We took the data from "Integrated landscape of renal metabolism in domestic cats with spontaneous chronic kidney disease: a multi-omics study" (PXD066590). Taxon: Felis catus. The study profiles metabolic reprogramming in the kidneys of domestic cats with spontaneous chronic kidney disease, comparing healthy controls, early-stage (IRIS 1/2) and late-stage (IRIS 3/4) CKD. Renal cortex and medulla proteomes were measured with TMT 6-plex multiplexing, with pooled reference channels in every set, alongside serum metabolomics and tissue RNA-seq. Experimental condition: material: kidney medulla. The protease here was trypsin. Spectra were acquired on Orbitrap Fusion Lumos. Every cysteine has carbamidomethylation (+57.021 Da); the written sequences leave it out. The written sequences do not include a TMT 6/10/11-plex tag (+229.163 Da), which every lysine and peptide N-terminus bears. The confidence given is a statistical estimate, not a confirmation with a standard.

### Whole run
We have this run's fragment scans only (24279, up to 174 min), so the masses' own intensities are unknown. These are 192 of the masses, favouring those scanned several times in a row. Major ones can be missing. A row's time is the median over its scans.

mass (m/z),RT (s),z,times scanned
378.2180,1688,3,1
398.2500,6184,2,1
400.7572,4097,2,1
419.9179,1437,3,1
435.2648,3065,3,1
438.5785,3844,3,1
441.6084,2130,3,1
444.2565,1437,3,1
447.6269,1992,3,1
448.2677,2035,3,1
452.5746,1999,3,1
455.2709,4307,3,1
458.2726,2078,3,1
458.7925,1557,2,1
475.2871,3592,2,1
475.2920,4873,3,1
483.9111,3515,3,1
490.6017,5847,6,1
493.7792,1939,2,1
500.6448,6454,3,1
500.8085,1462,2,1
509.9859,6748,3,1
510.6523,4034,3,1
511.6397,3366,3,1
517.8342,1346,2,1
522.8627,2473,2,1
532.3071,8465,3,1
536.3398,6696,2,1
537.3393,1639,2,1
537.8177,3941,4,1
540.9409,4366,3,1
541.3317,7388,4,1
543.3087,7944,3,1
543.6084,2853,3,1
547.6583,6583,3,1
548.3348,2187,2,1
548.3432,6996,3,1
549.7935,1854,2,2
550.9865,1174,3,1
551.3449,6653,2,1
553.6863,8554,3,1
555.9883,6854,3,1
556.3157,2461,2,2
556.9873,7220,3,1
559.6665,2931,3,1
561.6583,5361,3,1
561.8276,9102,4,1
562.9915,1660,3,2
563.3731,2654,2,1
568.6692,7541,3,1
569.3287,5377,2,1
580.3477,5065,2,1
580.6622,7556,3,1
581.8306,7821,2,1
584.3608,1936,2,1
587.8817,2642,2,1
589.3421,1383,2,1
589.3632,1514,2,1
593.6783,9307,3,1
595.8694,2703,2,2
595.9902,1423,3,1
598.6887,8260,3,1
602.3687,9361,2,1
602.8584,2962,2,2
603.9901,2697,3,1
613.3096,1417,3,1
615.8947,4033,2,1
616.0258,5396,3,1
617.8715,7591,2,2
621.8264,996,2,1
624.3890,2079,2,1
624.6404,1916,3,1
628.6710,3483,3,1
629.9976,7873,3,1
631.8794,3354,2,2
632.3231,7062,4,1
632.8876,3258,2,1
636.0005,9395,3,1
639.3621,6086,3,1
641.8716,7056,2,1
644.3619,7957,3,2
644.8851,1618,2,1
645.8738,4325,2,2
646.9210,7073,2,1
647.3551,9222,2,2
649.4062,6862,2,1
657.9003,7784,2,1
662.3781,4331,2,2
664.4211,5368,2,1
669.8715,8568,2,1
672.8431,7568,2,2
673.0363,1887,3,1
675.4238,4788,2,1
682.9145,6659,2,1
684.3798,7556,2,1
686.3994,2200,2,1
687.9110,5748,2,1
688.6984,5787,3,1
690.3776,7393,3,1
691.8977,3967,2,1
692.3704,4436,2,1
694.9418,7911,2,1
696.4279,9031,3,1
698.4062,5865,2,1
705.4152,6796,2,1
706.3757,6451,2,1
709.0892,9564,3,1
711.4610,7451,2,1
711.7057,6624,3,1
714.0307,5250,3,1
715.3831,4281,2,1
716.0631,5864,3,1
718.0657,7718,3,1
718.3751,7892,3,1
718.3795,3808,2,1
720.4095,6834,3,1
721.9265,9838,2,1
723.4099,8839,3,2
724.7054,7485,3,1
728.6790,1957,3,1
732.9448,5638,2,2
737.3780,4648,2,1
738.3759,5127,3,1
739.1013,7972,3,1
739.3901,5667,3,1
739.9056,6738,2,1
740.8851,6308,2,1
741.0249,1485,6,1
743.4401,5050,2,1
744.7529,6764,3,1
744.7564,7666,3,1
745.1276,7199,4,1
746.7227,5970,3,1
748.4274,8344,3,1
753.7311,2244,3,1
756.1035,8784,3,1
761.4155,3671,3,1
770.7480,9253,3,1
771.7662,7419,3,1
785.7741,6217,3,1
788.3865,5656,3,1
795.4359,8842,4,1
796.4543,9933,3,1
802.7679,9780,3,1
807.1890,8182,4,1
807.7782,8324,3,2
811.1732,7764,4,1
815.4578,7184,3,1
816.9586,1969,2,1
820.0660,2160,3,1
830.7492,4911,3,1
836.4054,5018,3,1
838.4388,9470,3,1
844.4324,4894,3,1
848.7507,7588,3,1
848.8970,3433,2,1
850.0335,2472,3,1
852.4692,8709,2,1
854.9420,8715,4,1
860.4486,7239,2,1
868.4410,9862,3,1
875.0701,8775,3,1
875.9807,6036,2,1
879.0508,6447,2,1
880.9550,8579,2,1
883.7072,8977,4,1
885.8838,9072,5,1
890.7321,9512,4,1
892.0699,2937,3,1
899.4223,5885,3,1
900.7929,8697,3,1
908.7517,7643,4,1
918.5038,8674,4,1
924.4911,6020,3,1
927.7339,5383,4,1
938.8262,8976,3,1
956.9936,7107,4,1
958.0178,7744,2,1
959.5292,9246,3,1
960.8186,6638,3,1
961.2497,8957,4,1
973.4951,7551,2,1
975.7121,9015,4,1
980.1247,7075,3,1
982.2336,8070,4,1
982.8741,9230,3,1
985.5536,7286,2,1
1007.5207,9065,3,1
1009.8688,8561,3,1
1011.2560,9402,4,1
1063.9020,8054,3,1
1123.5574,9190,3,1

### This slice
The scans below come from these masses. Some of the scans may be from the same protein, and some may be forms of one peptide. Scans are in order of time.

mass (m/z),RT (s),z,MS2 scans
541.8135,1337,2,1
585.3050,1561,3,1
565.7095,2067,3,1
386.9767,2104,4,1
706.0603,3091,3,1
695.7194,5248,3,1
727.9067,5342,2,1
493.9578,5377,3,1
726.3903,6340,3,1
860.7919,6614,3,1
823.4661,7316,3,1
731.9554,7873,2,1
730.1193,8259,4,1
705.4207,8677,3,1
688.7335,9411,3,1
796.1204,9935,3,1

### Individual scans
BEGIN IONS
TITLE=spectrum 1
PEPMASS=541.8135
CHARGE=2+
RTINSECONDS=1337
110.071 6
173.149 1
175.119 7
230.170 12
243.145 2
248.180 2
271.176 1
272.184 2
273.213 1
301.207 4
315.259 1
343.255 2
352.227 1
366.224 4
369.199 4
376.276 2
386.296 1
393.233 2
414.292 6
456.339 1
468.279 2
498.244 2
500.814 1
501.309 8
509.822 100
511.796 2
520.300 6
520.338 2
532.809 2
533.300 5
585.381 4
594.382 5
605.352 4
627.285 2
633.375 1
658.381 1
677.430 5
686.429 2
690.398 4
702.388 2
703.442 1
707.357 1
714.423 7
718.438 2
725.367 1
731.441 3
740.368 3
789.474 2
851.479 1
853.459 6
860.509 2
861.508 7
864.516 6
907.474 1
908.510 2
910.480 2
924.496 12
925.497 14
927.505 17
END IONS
Peak identities: 175.119 (y1 +R), 369.199 (y3 +HG), 498.244 (y4 +E), 627.285 (y5 +E), 740.368 (y6 +L), 343.255 (b1 +L), 456.339 (b2 +L), 585.381 (b3 +E), 714.423 (b4 +E), 851.479 (b5 +H), 908.510 (b6 +G), 315.259 (a1), 686.429 (a4), 532.809 (parent-H2O²⁺), 533.300 (parent-NH3²⁺), 110.071 (imm H), 230.170 (whole tag)
Top hit: LLEEHGR
P(correct): 98%
Lower-ranked matches: none found
From: Multifunctional fusion protein (ALDH4A1, A0ABI7YPM2)

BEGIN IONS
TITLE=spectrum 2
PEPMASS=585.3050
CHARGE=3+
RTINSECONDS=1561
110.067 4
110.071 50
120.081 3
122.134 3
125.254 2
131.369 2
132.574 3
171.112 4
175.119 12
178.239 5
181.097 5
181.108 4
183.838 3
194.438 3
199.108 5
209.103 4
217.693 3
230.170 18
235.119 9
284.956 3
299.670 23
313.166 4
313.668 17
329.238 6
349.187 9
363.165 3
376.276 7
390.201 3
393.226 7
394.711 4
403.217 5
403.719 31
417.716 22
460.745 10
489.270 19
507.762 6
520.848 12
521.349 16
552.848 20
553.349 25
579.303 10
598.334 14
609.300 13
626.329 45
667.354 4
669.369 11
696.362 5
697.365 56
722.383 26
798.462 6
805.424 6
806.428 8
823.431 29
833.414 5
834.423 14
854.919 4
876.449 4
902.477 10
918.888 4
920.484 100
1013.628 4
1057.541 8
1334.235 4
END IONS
Peak identities: 175.119 (y1 +R), 393.226 (y3 +AF), 609.300 (y5 +SE), 722.383 (y6 +L), 823.431 (y7 +T), 920.484 (y8 +P), 460.745 (y8²⁺), 1057.541 (y9 +H), 329.238 (b1 +V), 489.270 (b2 +C), 626.329 (b3 +H), 313.668 (b3²⁺), 697.365 (b4 +A), 349.187 (b4²⁺), 834.423 (b5 +H), 417.716 (b5²⁺), 805.424 (y7-H2O), 403.217 (y7-H2O²⁺), 902.477 (y8-H2O), 507.762 (b7-H2O²⁺), 598.334 (a3), 669.369 (a4), 806.428 (a5), 579.303 (parent-H2O³⁺), 171.112 (int(PT-CO)), 181.097 (int(PT-H2O)), 181.108 (int(HA-CO)), 199.108 (int(PT)), 209.103 (int(HA)), 235.119 (int(HP)), 110.071 (imm H), 120.081 (imm F), 230.170 (whole tag)
Top hit: VCHAHPTLSEAFR
P(correct): 99%
Lower-ranked matches: none found
From: Dihydrolipoyl dehydrogenase (DLD, A0ABI7X6D9)

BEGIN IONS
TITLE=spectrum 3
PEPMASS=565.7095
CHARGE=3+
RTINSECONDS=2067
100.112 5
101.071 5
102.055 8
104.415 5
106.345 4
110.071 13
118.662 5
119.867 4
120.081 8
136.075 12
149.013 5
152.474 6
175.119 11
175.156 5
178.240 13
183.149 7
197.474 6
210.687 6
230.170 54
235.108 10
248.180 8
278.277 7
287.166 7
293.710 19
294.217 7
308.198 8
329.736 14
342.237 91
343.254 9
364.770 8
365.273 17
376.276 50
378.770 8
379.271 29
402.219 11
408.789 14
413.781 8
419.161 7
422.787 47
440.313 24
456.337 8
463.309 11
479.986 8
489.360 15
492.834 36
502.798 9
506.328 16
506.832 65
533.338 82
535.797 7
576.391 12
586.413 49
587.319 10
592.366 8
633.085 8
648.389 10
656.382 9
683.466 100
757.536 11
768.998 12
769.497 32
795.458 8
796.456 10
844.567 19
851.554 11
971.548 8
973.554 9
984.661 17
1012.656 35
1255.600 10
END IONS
Peak identities: 376.276 (y1 +K), 489.360 (y2 +I), 586.413 (y3 +P), 293.710 (y3²⁺), 683.466 (y4 +P), 342.237 (y4²⁺), 851.554 (y6 +PA), 294.217 (b1²⁺ +K), 329.736 (b2²⁺ +A), 757.536 (b3 +V), 379.271 (b3²⁺), 844.567 (b4 +S), 422.787 (b4²⁺), 1012.656 (b6 +PA), 506.832 (b6²⁺), 413.781 (b4-H2O²⁺), 984.661 (a6), 308.198 (int(PPI)), 230.170 (whole tag)
Top hit: KAVSPAPPIK
P(correct): 99%
Lower-ranked matches: none found
From: NADH dehydrogenase [ubiquinone] 1 alpha subcomplex subunit 7 (A0ABI8ASG2)

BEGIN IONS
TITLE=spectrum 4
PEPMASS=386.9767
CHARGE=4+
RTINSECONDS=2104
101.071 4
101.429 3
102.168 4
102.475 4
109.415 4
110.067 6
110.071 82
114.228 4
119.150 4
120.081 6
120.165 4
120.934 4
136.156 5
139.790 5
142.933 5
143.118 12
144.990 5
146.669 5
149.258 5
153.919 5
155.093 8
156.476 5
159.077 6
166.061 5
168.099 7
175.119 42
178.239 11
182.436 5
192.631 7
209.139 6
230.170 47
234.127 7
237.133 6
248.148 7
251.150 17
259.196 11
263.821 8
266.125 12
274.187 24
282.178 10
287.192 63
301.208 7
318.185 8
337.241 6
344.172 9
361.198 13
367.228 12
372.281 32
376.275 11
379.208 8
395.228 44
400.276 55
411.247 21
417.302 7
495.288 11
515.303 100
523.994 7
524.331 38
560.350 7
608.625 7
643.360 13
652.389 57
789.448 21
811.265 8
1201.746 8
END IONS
Peak identities: 175.119 (y1 +R), 274.187 (y2 +V), 411.247 (y3 +H), 524.331 (y4 +L), 652.389 (y5 +Q), 789.448 (y6 +H), 395.228 (y6²⁺), 263.821 (y6³⁺), 287.192 (b1 +G), 400.276 (b2 +L), 515.303 (b3 +D), 643.360 (b5 +AG), 318.185 (y5-NH3²⁺), 259.196 (a1), 372.281 (a2), 209.139 (int(HV-CO)), 237.133 (int(HV)), 251.150 (int(LH)), 266.125 (int(HQ)), 379.208 (int(LHQ)), 101.071 (imm Q), 110.071 (imm H), 230.170 (whole tag)
Top hit: GLDAGLHQLHVR
P(correct): 99%
Lower-ranked matches: none found
From: C-type lectin domain-containing protein (CLEC11A, A0ABI8AKB1)

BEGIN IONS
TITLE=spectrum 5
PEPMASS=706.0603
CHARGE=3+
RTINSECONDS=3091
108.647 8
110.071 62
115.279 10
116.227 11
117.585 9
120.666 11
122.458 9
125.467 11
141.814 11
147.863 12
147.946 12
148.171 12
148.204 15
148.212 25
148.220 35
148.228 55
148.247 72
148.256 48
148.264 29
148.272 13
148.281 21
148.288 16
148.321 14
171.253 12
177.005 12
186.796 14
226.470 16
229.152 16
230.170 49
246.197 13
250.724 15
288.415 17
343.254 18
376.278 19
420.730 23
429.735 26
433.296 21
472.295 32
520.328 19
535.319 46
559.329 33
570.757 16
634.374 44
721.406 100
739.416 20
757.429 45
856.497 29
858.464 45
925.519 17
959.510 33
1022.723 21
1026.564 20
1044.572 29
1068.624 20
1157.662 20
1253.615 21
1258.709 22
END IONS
Peak identities: 376.278 (y1 +K), 433.296 (y2 +G), 520.328 (y3 +S), 634.374 (y4 +N), 721.406 (y5 +S), 858.464 (y6 +H), 429.735 (y6²⁺), 959.510 (y7 +T), 343.254 (b1 +L), 472.295 (b2 +E), 559.329 (b3 +S), 757.429 (b5 +PT), 856.497 (b6 +V), 1044.572 (b8 +ST), 1157.662 (b9 +L), 1258.709 (b10 +T), 420.730 (y6-H2O²⁺), 739.416 (b5-H2O), 925.519 (b7-H2O), 1026.564 (b8-H2O), 110.071 (imm H), 230.170 (whole tag)
Top hit: LESPTVSTLTHSNSGK
P(correct): 99%
Lower-ranked matches: none found
From: Pyrroline-5-carboxylate reductase (PYCR2, A0ABI7WP24)

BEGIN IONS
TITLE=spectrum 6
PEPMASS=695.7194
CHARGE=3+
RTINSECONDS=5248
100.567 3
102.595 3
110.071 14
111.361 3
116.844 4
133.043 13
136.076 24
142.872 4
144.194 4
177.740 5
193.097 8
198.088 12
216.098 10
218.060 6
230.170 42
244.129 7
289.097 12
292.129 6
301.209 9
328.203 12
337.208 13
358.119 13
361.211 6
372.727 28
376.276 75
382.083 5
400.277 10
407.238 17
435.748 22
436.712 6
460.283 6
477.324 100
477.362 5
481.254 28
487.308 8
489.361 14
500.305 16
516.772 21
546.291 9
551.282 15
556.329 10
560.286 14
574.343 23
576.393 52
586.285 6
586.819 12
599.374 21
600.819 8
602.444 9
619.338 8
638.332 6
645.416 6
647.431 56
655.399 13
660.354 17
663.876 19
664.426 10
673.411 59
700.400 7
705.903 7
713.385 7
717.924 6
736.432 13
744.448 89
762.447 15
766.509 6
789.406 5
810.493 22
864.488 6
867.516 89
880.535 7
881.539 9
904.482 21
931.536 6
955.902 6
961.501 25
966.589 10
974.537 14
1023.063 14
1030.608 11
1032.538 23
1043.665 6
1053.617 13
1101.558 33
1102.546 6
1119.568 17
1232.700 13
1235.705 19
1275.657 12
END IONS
Peak identities: 376.276 (y1 +K), 477.324 (y2 +T), 576.393 (y3 +V), 647.431 (y4 +A), 810.493 (y5 +Y), 867.516 (y6 +G), 966.589 (y7 +V), 1053.617 (y8 +S), 301.209 (b1 +A), 400.277 (b2 +V), 487.308 (b3 +S), 574.343 (b4 +S), 673.411 (b5 +V), 744.448 (b6 +A), 904.482 (b7 +C), 961.501 (b8 +G), 1032.538 (b9 +A), 1119.568 (b10 +S), 1275.657 (b12 +VG), 556.329 (b4-H2O), 655.399 (b5-H2O), 1101.558 (b10-H2O), 645.416 (a5), 198.088 (int(GAS-H2O)), 216.098 (int(GAS)), 218.060 (int(CG)), 244.129 (int(SVG)), 289.097 (int(ACG)), 292.129 (int(GYA)), 133.043 (imm C(cam)), 136.076 (imm Y), 230.170 (whole tag)
Top hit: AVSSVACGASVGYAVTK
P(correct): 99%
Lower-ranked matches: none found
From: RCC1-like domain-containing protein (RCC1, A0ABI7ZWZ1)

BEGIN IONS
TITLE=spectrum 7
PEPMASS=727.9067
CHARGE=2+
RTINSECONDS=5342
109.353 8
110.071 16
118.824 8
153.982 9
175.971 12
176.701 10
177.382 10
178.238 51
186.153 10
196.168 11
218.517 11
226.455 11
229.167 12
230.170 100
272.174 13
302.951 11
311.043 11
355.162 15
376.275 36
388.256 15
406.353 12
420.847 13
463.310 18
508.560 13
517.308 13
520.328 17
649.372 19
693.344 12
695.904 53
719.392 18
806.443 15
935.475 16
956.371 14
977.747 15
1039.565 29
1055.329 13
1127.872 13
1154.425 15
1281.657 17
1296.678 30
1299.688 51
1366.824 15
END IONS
Peak identities: 376.275 (y1 +K), 463.310 (y2 +S), 520.328 (y3 +G), 649.372 (y4 +E), 1039.565 (y7 +NYI), 693.344 (b3 +WNY), 806.443 (b4 +I), 935.475 (b5 +E), 388.256 (a1), 719.392 (parent-NH3²⁺), 230.170 (whole tag)
Top hit: WNYIEGSK
P(correct): 99%
Lower-ranked matches: none found
From: Peptidase M20 dimerisation domain-containing protein (CNDP1, A0ABI7X6R9)

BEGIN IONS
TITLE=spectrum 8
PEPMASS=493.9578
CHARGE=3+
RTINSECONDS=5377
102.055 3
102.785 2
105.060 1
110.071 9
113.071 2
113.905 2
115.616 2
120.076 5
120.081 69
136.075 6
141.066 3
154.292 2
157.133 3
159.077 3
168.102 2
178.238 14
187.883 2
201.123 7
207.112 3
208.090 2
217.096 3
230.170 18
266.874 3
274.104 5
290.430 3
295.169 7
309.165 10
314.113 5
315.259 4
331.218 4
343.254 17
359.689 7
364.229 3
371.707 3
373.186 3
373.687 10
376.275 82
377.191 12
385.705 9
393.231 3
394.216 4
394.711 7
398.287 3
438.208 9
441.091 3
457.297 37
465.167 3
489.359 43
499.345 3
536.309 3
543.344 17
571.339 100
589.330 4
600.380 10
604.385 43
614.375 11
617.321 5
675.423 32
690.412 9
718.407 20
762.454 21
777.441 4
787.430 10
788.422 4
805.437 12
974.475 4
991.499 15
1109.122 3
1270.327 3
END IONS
Peak identities: 376.275 (y1 +K), 489.359 (y2 +I), 604.385 (y3 +D), 675.423 (y4 +A), 762.454 (y5 +S), 343.254 (b1 +I), 457.297 (b2 +N), 571.339 (b3 +N), 718.407 (b4 +F), 805.437 (b5 +S), 991.499 (b7 +AD), 787.430 (b5-H2O), 974.475 (b7-NH3), 315.259 (a1), 543.344 (a3), 690.412 (a4), 777.441 (a5), 141.066 (int(SA-H2O)), 159.077 (int(SA)), 274.104 (int(SAD)), 120.081 (imm F), 230.170 (whole tag)
Top hit: INNFSADIK
P(correct): 99%
Lower-ranked matches: none found
From: Plastin-3 (PLS3, A0ABI7VY50)

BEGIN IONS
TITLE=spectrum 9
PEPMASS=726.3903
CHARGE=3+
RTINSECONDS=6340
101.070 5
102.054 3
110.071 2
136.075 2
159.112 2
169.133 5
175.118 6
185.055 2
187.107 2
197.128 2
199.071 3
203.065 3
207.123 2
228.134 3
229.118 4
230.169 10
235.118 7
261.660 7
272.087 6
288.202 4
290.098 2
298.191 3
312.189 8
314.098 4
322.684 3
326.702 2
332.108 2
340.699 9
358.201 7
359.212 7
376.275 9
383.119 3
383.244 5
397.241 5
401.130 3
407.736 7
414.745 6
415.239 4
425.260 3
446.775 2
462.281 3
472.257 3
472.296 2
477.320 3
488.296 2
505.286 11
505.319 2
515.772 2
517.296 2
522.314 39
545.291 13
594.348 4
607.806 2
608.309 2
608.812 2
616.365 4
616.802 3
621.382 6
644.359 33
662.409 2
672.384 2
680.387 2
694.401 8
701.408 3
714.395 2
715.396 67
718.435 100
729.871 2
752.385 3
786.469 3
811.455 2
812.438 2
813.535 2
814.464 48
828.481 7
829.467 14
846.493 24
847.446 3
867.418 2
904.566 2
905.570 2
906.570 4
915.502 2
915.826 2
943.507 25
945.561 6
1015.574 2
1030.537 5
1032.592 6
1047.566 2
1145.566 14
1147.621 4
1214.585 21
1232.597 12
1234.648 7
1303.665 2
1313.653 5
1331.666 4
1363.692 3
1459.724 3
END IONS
Peak identities: 175.118 (y1 +R), 288.202 (y2 +L), 425.260 (y3 +H), 522.314 (y4 +P), 261.660 (y4²⁺), 621.382 (y5 +V), 718.435 (y6 +P), 846.493 (y7 +Q), 945.561 (y8 +V), 1032.592 (y9 +S), 1147.621 (y10 +D), 1234.648 (y11 +S), 1363.692 (y12 +E), 359.212 (b1 +E), 545.291 (b2 +W), 644.359 (b3 +V), 715.396 (b4 +A), 814.464 (b5 +V), 943.507 (b6 +E), 1030.537 (b7 +S), 1145.566 (b8 +D), 1232.597 (b9 +S), 1331.666 (b10 +V), 1459.724 (b11 +Q), 505.286 (y4-NH3), 701.408 (y6-NH3), 829.467 (y7-NH3), 415.239 (y7-NH3²⁺), 1015.574 (y9-NH3), 1214.585 (b9-H2O), 1313.653 (b10-H2O), 517.296 (a2), 616.365 (a3), 786.469 (a5), 1303.665 (a10), 159.112 (int(SV-CO)), 169.133 (int(PV-CO)), 185.055 (int(SD-H2O)), 187.107 (int(SV)), 197.128 (int(PV)), 203.065 (int(SD)), 207.123 (int(PH-CO)), 228.134 (int(VQ)), 229.118 (int(VE)), 235.118 (int(PH)), 272.087 (int(SDS-H2O)), 290.098 (int(SDS)), 314.098 (int(ESD-H2O)), 332.108 (int(ESD)), 101.070 (imm Q), 102.054 (imm E), 110.071 (imm H), 230.169 (whole tag)
Top hit: EWVAVESDSVQPVPHLR
P(correct): 99%
Lower-ranked matches: none found
From: Peptidase M20 dimerisation domain-containing protein (CNDP1, A0ABI7X6R9)

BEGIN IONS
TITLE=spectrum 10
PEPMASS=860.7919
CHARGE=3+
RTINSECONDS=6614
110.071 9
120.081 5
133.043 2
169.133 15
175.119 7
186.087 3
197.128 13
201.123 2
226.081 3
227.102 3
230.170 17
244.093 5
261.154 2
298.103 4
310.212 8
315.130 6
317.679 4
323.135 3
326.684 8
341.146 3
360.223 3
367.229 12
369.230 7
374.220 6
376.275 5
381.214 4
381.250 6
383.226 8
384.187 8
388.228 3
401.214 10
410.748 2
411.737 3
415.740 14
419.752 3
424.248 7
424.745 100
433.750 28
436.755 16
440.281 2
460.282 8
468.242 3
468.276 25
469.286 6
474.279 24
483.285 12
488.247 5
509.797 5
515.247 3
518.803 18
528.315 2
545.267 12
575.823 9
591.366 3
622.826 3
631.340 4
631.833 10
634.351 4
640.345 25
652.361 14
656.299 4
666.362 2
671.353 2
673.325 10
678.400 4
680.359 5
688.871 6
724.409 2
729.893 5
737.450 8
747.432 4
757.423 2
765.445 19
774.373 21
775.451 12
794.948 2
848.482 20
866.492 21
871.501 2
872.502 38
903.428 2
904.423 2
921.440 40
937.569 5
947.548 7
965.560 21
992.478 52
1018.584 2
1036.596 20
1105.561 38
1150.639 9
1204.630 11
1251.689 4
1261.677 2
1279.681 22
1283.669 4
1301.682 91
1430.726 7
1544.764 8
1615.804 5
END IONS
Peak identities: 175.119 (y1 +R), 401.214 (y3 +PE), 488.247 (y4 +S), 545.267 (y5 +G), 673.325 (y6 +Q), 774.373 (y7 +T), 921.440 (y8 +F), 992.478 (y9 +A), 1105.561 (y10 +L), 1204.630 (y11 +V), 1301.682 (y12 +P), 1430.726 (y13 +E), 1544.764 (y14 +N), 1615.804 (y15 +A), 367.229 (b1 +H), 468.276 (b2 +T), 652.361 (b4 +PS), 326.684 (b4²⁺), 765.445 (b5 +L), 383.226 (b5²⁺), 866.492 (b6 +T), 433.750 (b6²⁺), 965.560 (b7 +V), 483.285 (b7²⁺), 1036.596 (b8 +A), 518.803 (b8²⁺), 1150.639 (b9 +N), 575.823 (b9²⁺), 1279.681 (b10 +E), 640.345 (b10²⁺), 688.871 (b11²⁺ +P), 794.948 (b13²⁺ +VL), 384.187 (y3-NH3), 656.299 (y6-NH3), 903.428 (y8-H2O), 904.423 (y8-NH3), 1283.669 (y12-H2O), 634.351 (b4-H2O), 317.679 (b4-H2O²⁺), 747.432 (b5-H2O), 374.220 (b5-H2O²⁺), 848.482 (b6-H2O), 424.745 (b6-H2O²⁺), 947.548 (b7-H2O), 474.279 (b7-H2O²⁺), 1018.584 (b8-H2O), 509.797 (b8-H2O²⁺), 1261.677 (b10-H2O), 631.340 (b10-H2O²⁺), 631.833 (b10-NH3²⁺), 680.359 (b11-NH3²⁺), 729.893 (b12-NH3²⁺), 440.281 (a2), 737.450 (a5), 937.569 (a7), 1251.689 (a10), 169.133 (int(PV-CO)), 186.087 (int(AN)), 197.128 (int(PV)), 201.123 (int(SL)), 226.081 (int(NE-H2O)), 227.102 (int(EP)), 244.093 (int(NE)), 310.212 (int(PVL)), 315.130 (int(ANE)), 323.135 (int(NEP-H2O)), 341.146 (int(NEP)), 381.250 (int(PVLA)), 528.315 (int(PVLAF)), 110.071 (imm H), 120.081 (imm F), 230.170 (whole tag)
Top hit: HTPSLTVANEPVLAFTQGSPER
P(correct): 99%
Lower-ranked matches: none found
From: Multifunctional fusion protein (ALDH4A1, A0ABI7YPM2)

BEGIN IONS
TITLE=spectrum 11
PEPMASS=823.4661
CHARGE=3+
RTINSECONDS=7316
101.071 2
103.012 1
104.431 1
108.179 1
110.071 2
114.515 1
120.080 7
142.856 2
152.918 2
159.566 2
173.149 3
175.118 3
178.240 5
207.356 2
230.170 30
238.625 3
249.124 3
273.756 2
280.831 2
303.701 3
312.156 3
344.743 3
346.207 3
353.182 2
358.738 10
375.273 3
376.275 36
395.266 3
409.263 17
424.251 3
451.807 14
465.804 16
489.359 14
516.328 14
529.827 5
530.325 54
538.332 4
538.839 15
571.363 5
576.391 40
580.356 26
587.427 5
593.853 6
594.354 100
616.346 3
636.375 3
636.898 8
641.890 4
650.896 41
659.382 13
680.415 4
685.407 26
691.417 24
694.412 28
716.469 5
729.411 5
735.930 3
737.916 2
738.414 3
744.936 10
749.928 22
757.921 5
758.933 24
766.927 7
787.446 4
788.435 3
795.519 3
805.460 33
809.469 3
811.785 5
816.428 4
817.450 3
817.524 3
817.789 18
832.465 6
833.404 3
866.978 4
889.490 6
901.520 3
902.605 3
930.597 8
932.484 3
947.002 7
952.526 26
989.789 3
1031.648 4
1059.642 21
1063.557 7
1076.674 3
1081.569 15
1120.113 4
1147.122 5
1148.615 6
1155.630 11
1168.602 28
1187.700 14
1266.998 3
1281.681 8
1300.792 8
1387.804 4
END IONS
Peak identities: 376.275 (y1 +K), 489.359 (y2 +L), 576.391 (y3 +S), 691.417 (y4 +D), 805.460 (y5 +N), 952.526 (y6 +F), 1081.569 (y7 +E), 1168.602 (y8 +S), 1281.681 (y9 +L), 587.427 (b1 +K), 716.469 (b2 +E), 358.738 (b2²⁺), 817.524 (b3 +T), 409.263 (b3²⁺), 930.597 (b4 +L), 465.804 (b4²⁺), 1059.642 (b5 +E), 530.325 (b5²⁺), 1187.700 (b6 +Q), 594.354 (b6²⁺), 1300.792 (b7 +L), 650.896 (b7²⁺), 694.412 (b8²⁺ +S), 758.933 (b9²⁺ +E), 832.465 (b10²⁺ +F), 889.490 (b11²⁺ +N), 947.002 (b12²⁺ +D), 787.446 (y5-H2O), 788.435 (y5-NH3), 1063.557 (y7-H2O), 932.484 (y14-H2O²⁺), 641.890 (b7-H2O²⁺), 685.407 (b8-H2O²⁺), 749.928 (b9-H2O²⁺), 902.605 (a4), 1031.648 (a5), 817.789 (parent-NH3³⁺), 101.071 (imm Q), 120.080 (imm F), 230.170 (whole tag)
Top hit: KETLEQLSEFNDSLK
P(correct): 99%
Lower-ranked matches: none found
From: Beta-catenin-interacting ICAT domain-containing protein (LZIC, A0ABI8A655)

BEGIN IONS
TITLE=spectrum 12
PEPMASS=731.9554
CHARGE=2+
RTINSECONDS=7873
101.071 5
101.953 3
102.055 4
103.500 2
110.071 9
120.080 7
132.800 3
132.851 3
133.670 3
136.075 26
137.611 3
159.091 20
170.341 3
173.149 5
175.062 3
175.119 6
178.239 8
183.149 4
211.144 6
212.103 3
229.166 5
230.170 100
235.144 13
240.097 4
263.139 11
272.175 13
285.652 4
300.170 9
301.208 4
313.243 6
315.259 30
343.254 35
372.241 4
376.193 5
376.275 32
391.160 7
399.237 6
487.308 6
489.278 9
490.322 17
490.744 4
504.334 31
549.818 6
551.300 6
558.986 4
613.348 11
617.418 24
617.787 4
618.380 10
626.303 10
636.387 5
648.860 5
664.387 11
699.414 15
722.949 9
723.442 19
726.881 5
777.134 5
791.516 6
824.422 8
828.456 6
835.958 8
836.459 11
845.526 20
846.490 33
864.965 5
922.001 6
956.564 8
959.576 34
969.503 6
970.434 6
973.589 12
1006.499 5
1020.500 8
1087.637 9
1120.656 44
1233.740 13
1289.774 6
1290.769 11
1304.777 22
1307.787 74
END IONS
Peak identities: 376.275 (y1 +K), 504.334 (y2 +Q), 617.418 (y3 +I), 845.526 (y5 +DI), 973.589 (y6 +Q), 1120.656 (y7 +F), 343.254 (b1 +I), 490.322 (b2 +F), 618.380 (b3 +Q), 846.490 (b5 +DI), 959.576 (b6 +I), 1087.637 (b7 +Q), 487.308 (y2-NH3), 956.564 (y6-NH3), 315.259 (a1), 722.949 (parent-H2O²⁺), 723.442 (parent-NH3²⁺), 391.160 (int(FQD)), 101.071 (imm Q), 120.080 (imm F), 230.170 (whole tag)
Top hit: IFQDIIQK
P(correct): 99%
Lower-ranked matches: none found
From: Peptidase M20 dimerisation domain-containing protein (CNDP1, A0ABI7X6R9)

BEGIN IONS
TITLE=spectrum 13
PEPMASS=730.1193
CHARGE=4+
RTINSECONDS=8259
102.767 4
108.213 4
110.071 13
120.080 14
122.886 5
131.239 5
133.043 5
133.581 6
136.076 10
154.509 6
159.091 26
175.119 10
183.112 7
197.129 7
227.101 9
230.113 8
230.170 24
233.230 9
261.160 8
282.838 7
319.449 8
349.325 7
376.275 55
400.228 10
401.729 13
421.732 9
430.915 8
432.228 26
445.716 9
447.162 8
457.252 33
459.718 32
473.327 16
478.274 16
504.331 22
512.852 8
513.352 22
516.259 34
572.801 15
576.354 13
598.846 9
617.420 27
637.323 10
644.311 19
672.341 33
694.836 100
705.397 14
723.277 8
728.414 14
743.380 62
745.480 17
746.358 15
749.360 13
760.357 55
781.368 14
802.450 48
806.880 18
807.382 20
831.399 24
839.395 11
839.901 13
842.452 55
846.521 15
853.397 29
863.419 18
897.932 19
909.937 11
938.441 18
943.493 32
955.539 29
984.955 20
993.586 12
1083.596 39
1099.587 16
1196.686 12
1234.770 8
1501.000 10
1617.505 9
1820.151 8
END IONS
Peak identities: 175.119 (y1 +R), 400.228 (y4 +PAG), 457.252 (y5 +G), 672.341 (y7 +SQ), 743.380 (y8 +A), 842.452 (y9 +V), 421.732 (y9²⁺), 943.493 (y10 +T), 1099.587 (y12 +GV), 432.228 (b2 +SD), 644.311 (b4 +PD), 781.368 (b5 +H), 459.718 (b6²⁺ +H), 516.259 (b7²⁺ +I), 572.801 (b8²⁺ +I), 637.323 (b9²⁺ +E), 694.836 (b10²⁺ +D), 760.357 (b11²⁺ +M), 853.397 (b12²⁺ +W), 909.937 (b13²⁺ +L), 938.441 (b14²⁺ +G), 110.071 (imm H), 159.091 (imm W), 230.170 (whole tag)
Top hit: SDPDHHIIEDMWLGVTVASQGPAGR
P(correct): 99%
Lower-ranked matches: none found
From: Integrin subunit alpha 3 (ITGA3, A0ABI7Z194)

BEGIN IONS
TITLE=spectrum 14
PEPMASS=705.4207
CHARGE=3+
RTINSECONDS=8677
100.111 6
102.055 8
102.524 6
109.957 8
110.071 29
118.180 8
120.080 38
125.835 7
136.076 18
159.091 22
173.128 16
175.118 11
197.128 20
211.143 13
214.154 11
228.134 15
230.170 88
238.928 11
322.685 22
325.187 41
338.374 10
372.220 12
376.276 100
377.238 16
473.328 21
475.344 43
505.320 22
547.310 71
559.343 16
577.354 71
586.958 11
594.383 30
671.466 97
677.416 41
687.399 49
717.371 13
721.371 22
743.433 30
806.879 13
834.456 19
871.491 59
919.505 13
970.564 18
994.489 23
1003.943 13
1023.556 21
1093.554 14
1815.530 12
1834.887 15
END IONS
Peak identities: 376.276 (y1 +K), 475.344 (y2 +V), 671.466 (y4 +PV), 547.310 (b3 +SMV), 743.433 (b5 +PV), 871.491 (b6 +Q), 970.564 (b7 +V), 677.416 (y10-H2O²⁺), 325.187 (int(PVQ)), 230.170 (whole tag)
Top hit: SMVPVQVQLTMPVVK
P(correct): 99%
Lower-ranked matches: none found
From: RCC1-like domain-containing protein (RCC1, A0ABI7ZWZ1)

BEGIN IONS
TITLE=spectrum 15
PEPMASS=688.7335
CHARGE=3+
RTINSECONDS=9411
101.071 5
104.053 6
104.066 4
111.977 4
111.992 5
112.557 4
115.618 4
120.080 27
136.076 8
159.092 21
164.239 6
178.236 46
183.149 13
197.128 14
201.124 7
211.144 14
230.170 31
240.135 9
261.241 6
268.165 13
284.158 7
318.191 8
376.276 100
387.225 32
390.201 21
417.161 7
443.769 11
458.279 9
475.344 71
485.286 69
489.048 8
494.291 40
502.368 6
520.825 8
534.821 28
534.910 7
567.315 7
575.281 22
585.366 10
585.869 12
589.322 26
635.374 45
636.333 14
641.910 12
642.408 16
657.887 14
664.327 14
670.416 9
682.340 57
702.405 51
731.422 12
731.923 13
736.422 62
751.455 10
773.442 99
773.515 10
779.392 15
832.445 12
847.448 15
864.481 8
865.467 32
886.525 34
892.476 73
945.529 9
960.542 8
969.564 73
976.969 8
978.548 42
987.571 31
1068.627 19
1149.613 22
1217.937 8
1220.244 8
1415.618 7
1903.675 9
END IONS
Peak identities: 376.276 (y1 +K), 475.344 (y2 +V), 635.374 (y3 +C), 318.191 (y3²⁺), 736.422 (y4 +T), 865.467 (y5 +E), 978.548 (y6 +L), 458.279 (b2 +EV), 589.322 (b3 +M), 702.405 (b4 +L), 773.442 (b5 +A), 886.525 (b6 +L), 987.571 (b7 +T), 847.448 (y5-H2O), 960.542 (y6-H2O), 969.564 (b7-H2O), 1068.627 (b8-H2O), 201.124 (int(TV)), 104.053 (imm M), 230.170 (whole tag)
Top hit: EVMLALTVLETCVK
P(correct): 99%
Lower-ranked matches: none found
From: Target of myb1 membrane trafficking protein (TOM1, A0ABI7Z3R3)

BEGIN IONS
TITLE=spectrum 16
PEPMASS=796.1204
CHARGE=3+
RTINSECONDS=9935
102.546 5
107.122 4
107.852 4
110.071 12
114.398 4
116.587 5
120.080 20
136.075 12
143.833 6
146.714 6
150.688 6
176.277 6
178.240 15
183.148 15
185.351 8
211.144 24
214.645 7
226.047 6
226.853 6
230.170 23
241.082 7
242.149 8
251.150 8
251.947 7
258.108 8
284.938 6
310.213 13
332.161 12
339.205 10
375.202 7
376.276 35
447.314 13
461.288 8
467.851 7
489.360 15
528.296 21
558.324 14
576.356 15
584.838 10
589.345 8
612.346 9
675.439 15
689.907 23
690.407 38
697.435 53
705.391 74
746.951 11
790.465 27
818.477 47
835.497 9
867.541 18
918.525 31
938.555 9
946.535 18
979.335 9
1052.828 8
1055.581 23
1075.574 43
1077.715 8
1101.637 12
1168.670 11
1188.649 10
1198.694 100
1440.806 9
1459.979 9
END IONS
Peak identities: 697.435 (y7), 867.541 (y9 +AV), 1101.637 (y11 +SF), 1198.694 (y12 +P), 558.324 (b3 +AAW), 705.391 (b4 +F), 818.477 (b5 +L), 946.535 (b6 +Q), 1075.574 (b7 +E), 242.149 (int(AGI)), 332.161 (int(PSF)), 339.205 (int(AVPA)), 120.080 (imm F), 230.170 (whole tag)
Top hit: AAWFLQELPSFAVPAGILAR
P(correct): 90%
Lower-ranked matches: none found
From: 3-oxo-5-alpha-steroid 4-dehydrogenase (SRD5A2, A0ABI7WRN8)

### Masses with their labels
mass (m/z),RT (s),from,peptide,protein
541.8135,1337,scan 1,LLEEHGR,ALDH4A1
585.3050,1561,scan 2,VCHAHPTLSEAFR,DLD
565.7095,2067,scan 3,KAVSPAPPIK,NADH dehydrogenase [ubiquinone] 1 alpha subcomplex subunit 7 (A0ABI8ASG2)
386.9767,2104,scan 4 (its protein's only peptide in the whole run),GLDAGLHQLHVR,CLEC11A (rests on one peptide)
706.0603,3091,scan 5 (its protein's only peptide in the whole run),LESPTVSTLTHSNSGK,PYCR2 (rests on one peptide)
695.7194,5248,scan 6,AVSSVACGASVGYAVTK,RCC1
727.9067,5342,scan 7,WNYIEGSK,CNDP1
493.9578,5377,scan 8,INNFSADIK,PLS3
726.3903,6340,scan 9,EWVAVESDSVQPVPHLR,CNDP1
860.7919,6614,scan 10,HTPSLTVANEPVLAFTQGSPER,ALDH4A1
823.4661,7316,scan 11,KETLEQLSEFNDSLK,LZIC
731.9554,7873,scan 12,IFQDIIQK,CNDP1
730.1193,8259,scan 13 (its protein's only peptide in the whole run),SDPDHHIIEDMWLGVTVASQGPAGR,ITGA3 (rests on one peptide)
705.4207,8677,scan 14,SMVPVQVQLTMPVVK,RCC1
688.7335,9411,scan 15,EVMLALTVLETCVK,TOM1
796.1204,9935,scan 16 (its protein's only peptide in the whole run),AAWFLQELPSFAVPAGILAR,SRD5A2 (rests on one peptide)

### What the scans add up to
- Scans 1 and 10: 2 peptides of Multifunctional fusion protein (ALDH4A1, A0ABI7YPM2). These scans cover residues 26-47 and 368-374 of its 607 residues.
- Scans 6 and 14: 2 peptides of RCC1-like domain-containing protein (RCC1, A0ABI7ZWZ1). These scans cover residues 199-213 and 383-399 of its 458 residues.
- Scans 7, 9 and 12: 3 peptides of Peptidase M20 dimerisation domain-containing protein (CNDP1, A0ABI7X6R9). These scans cover residues 32-48, 460-467 and 491-498 of its 512 residues.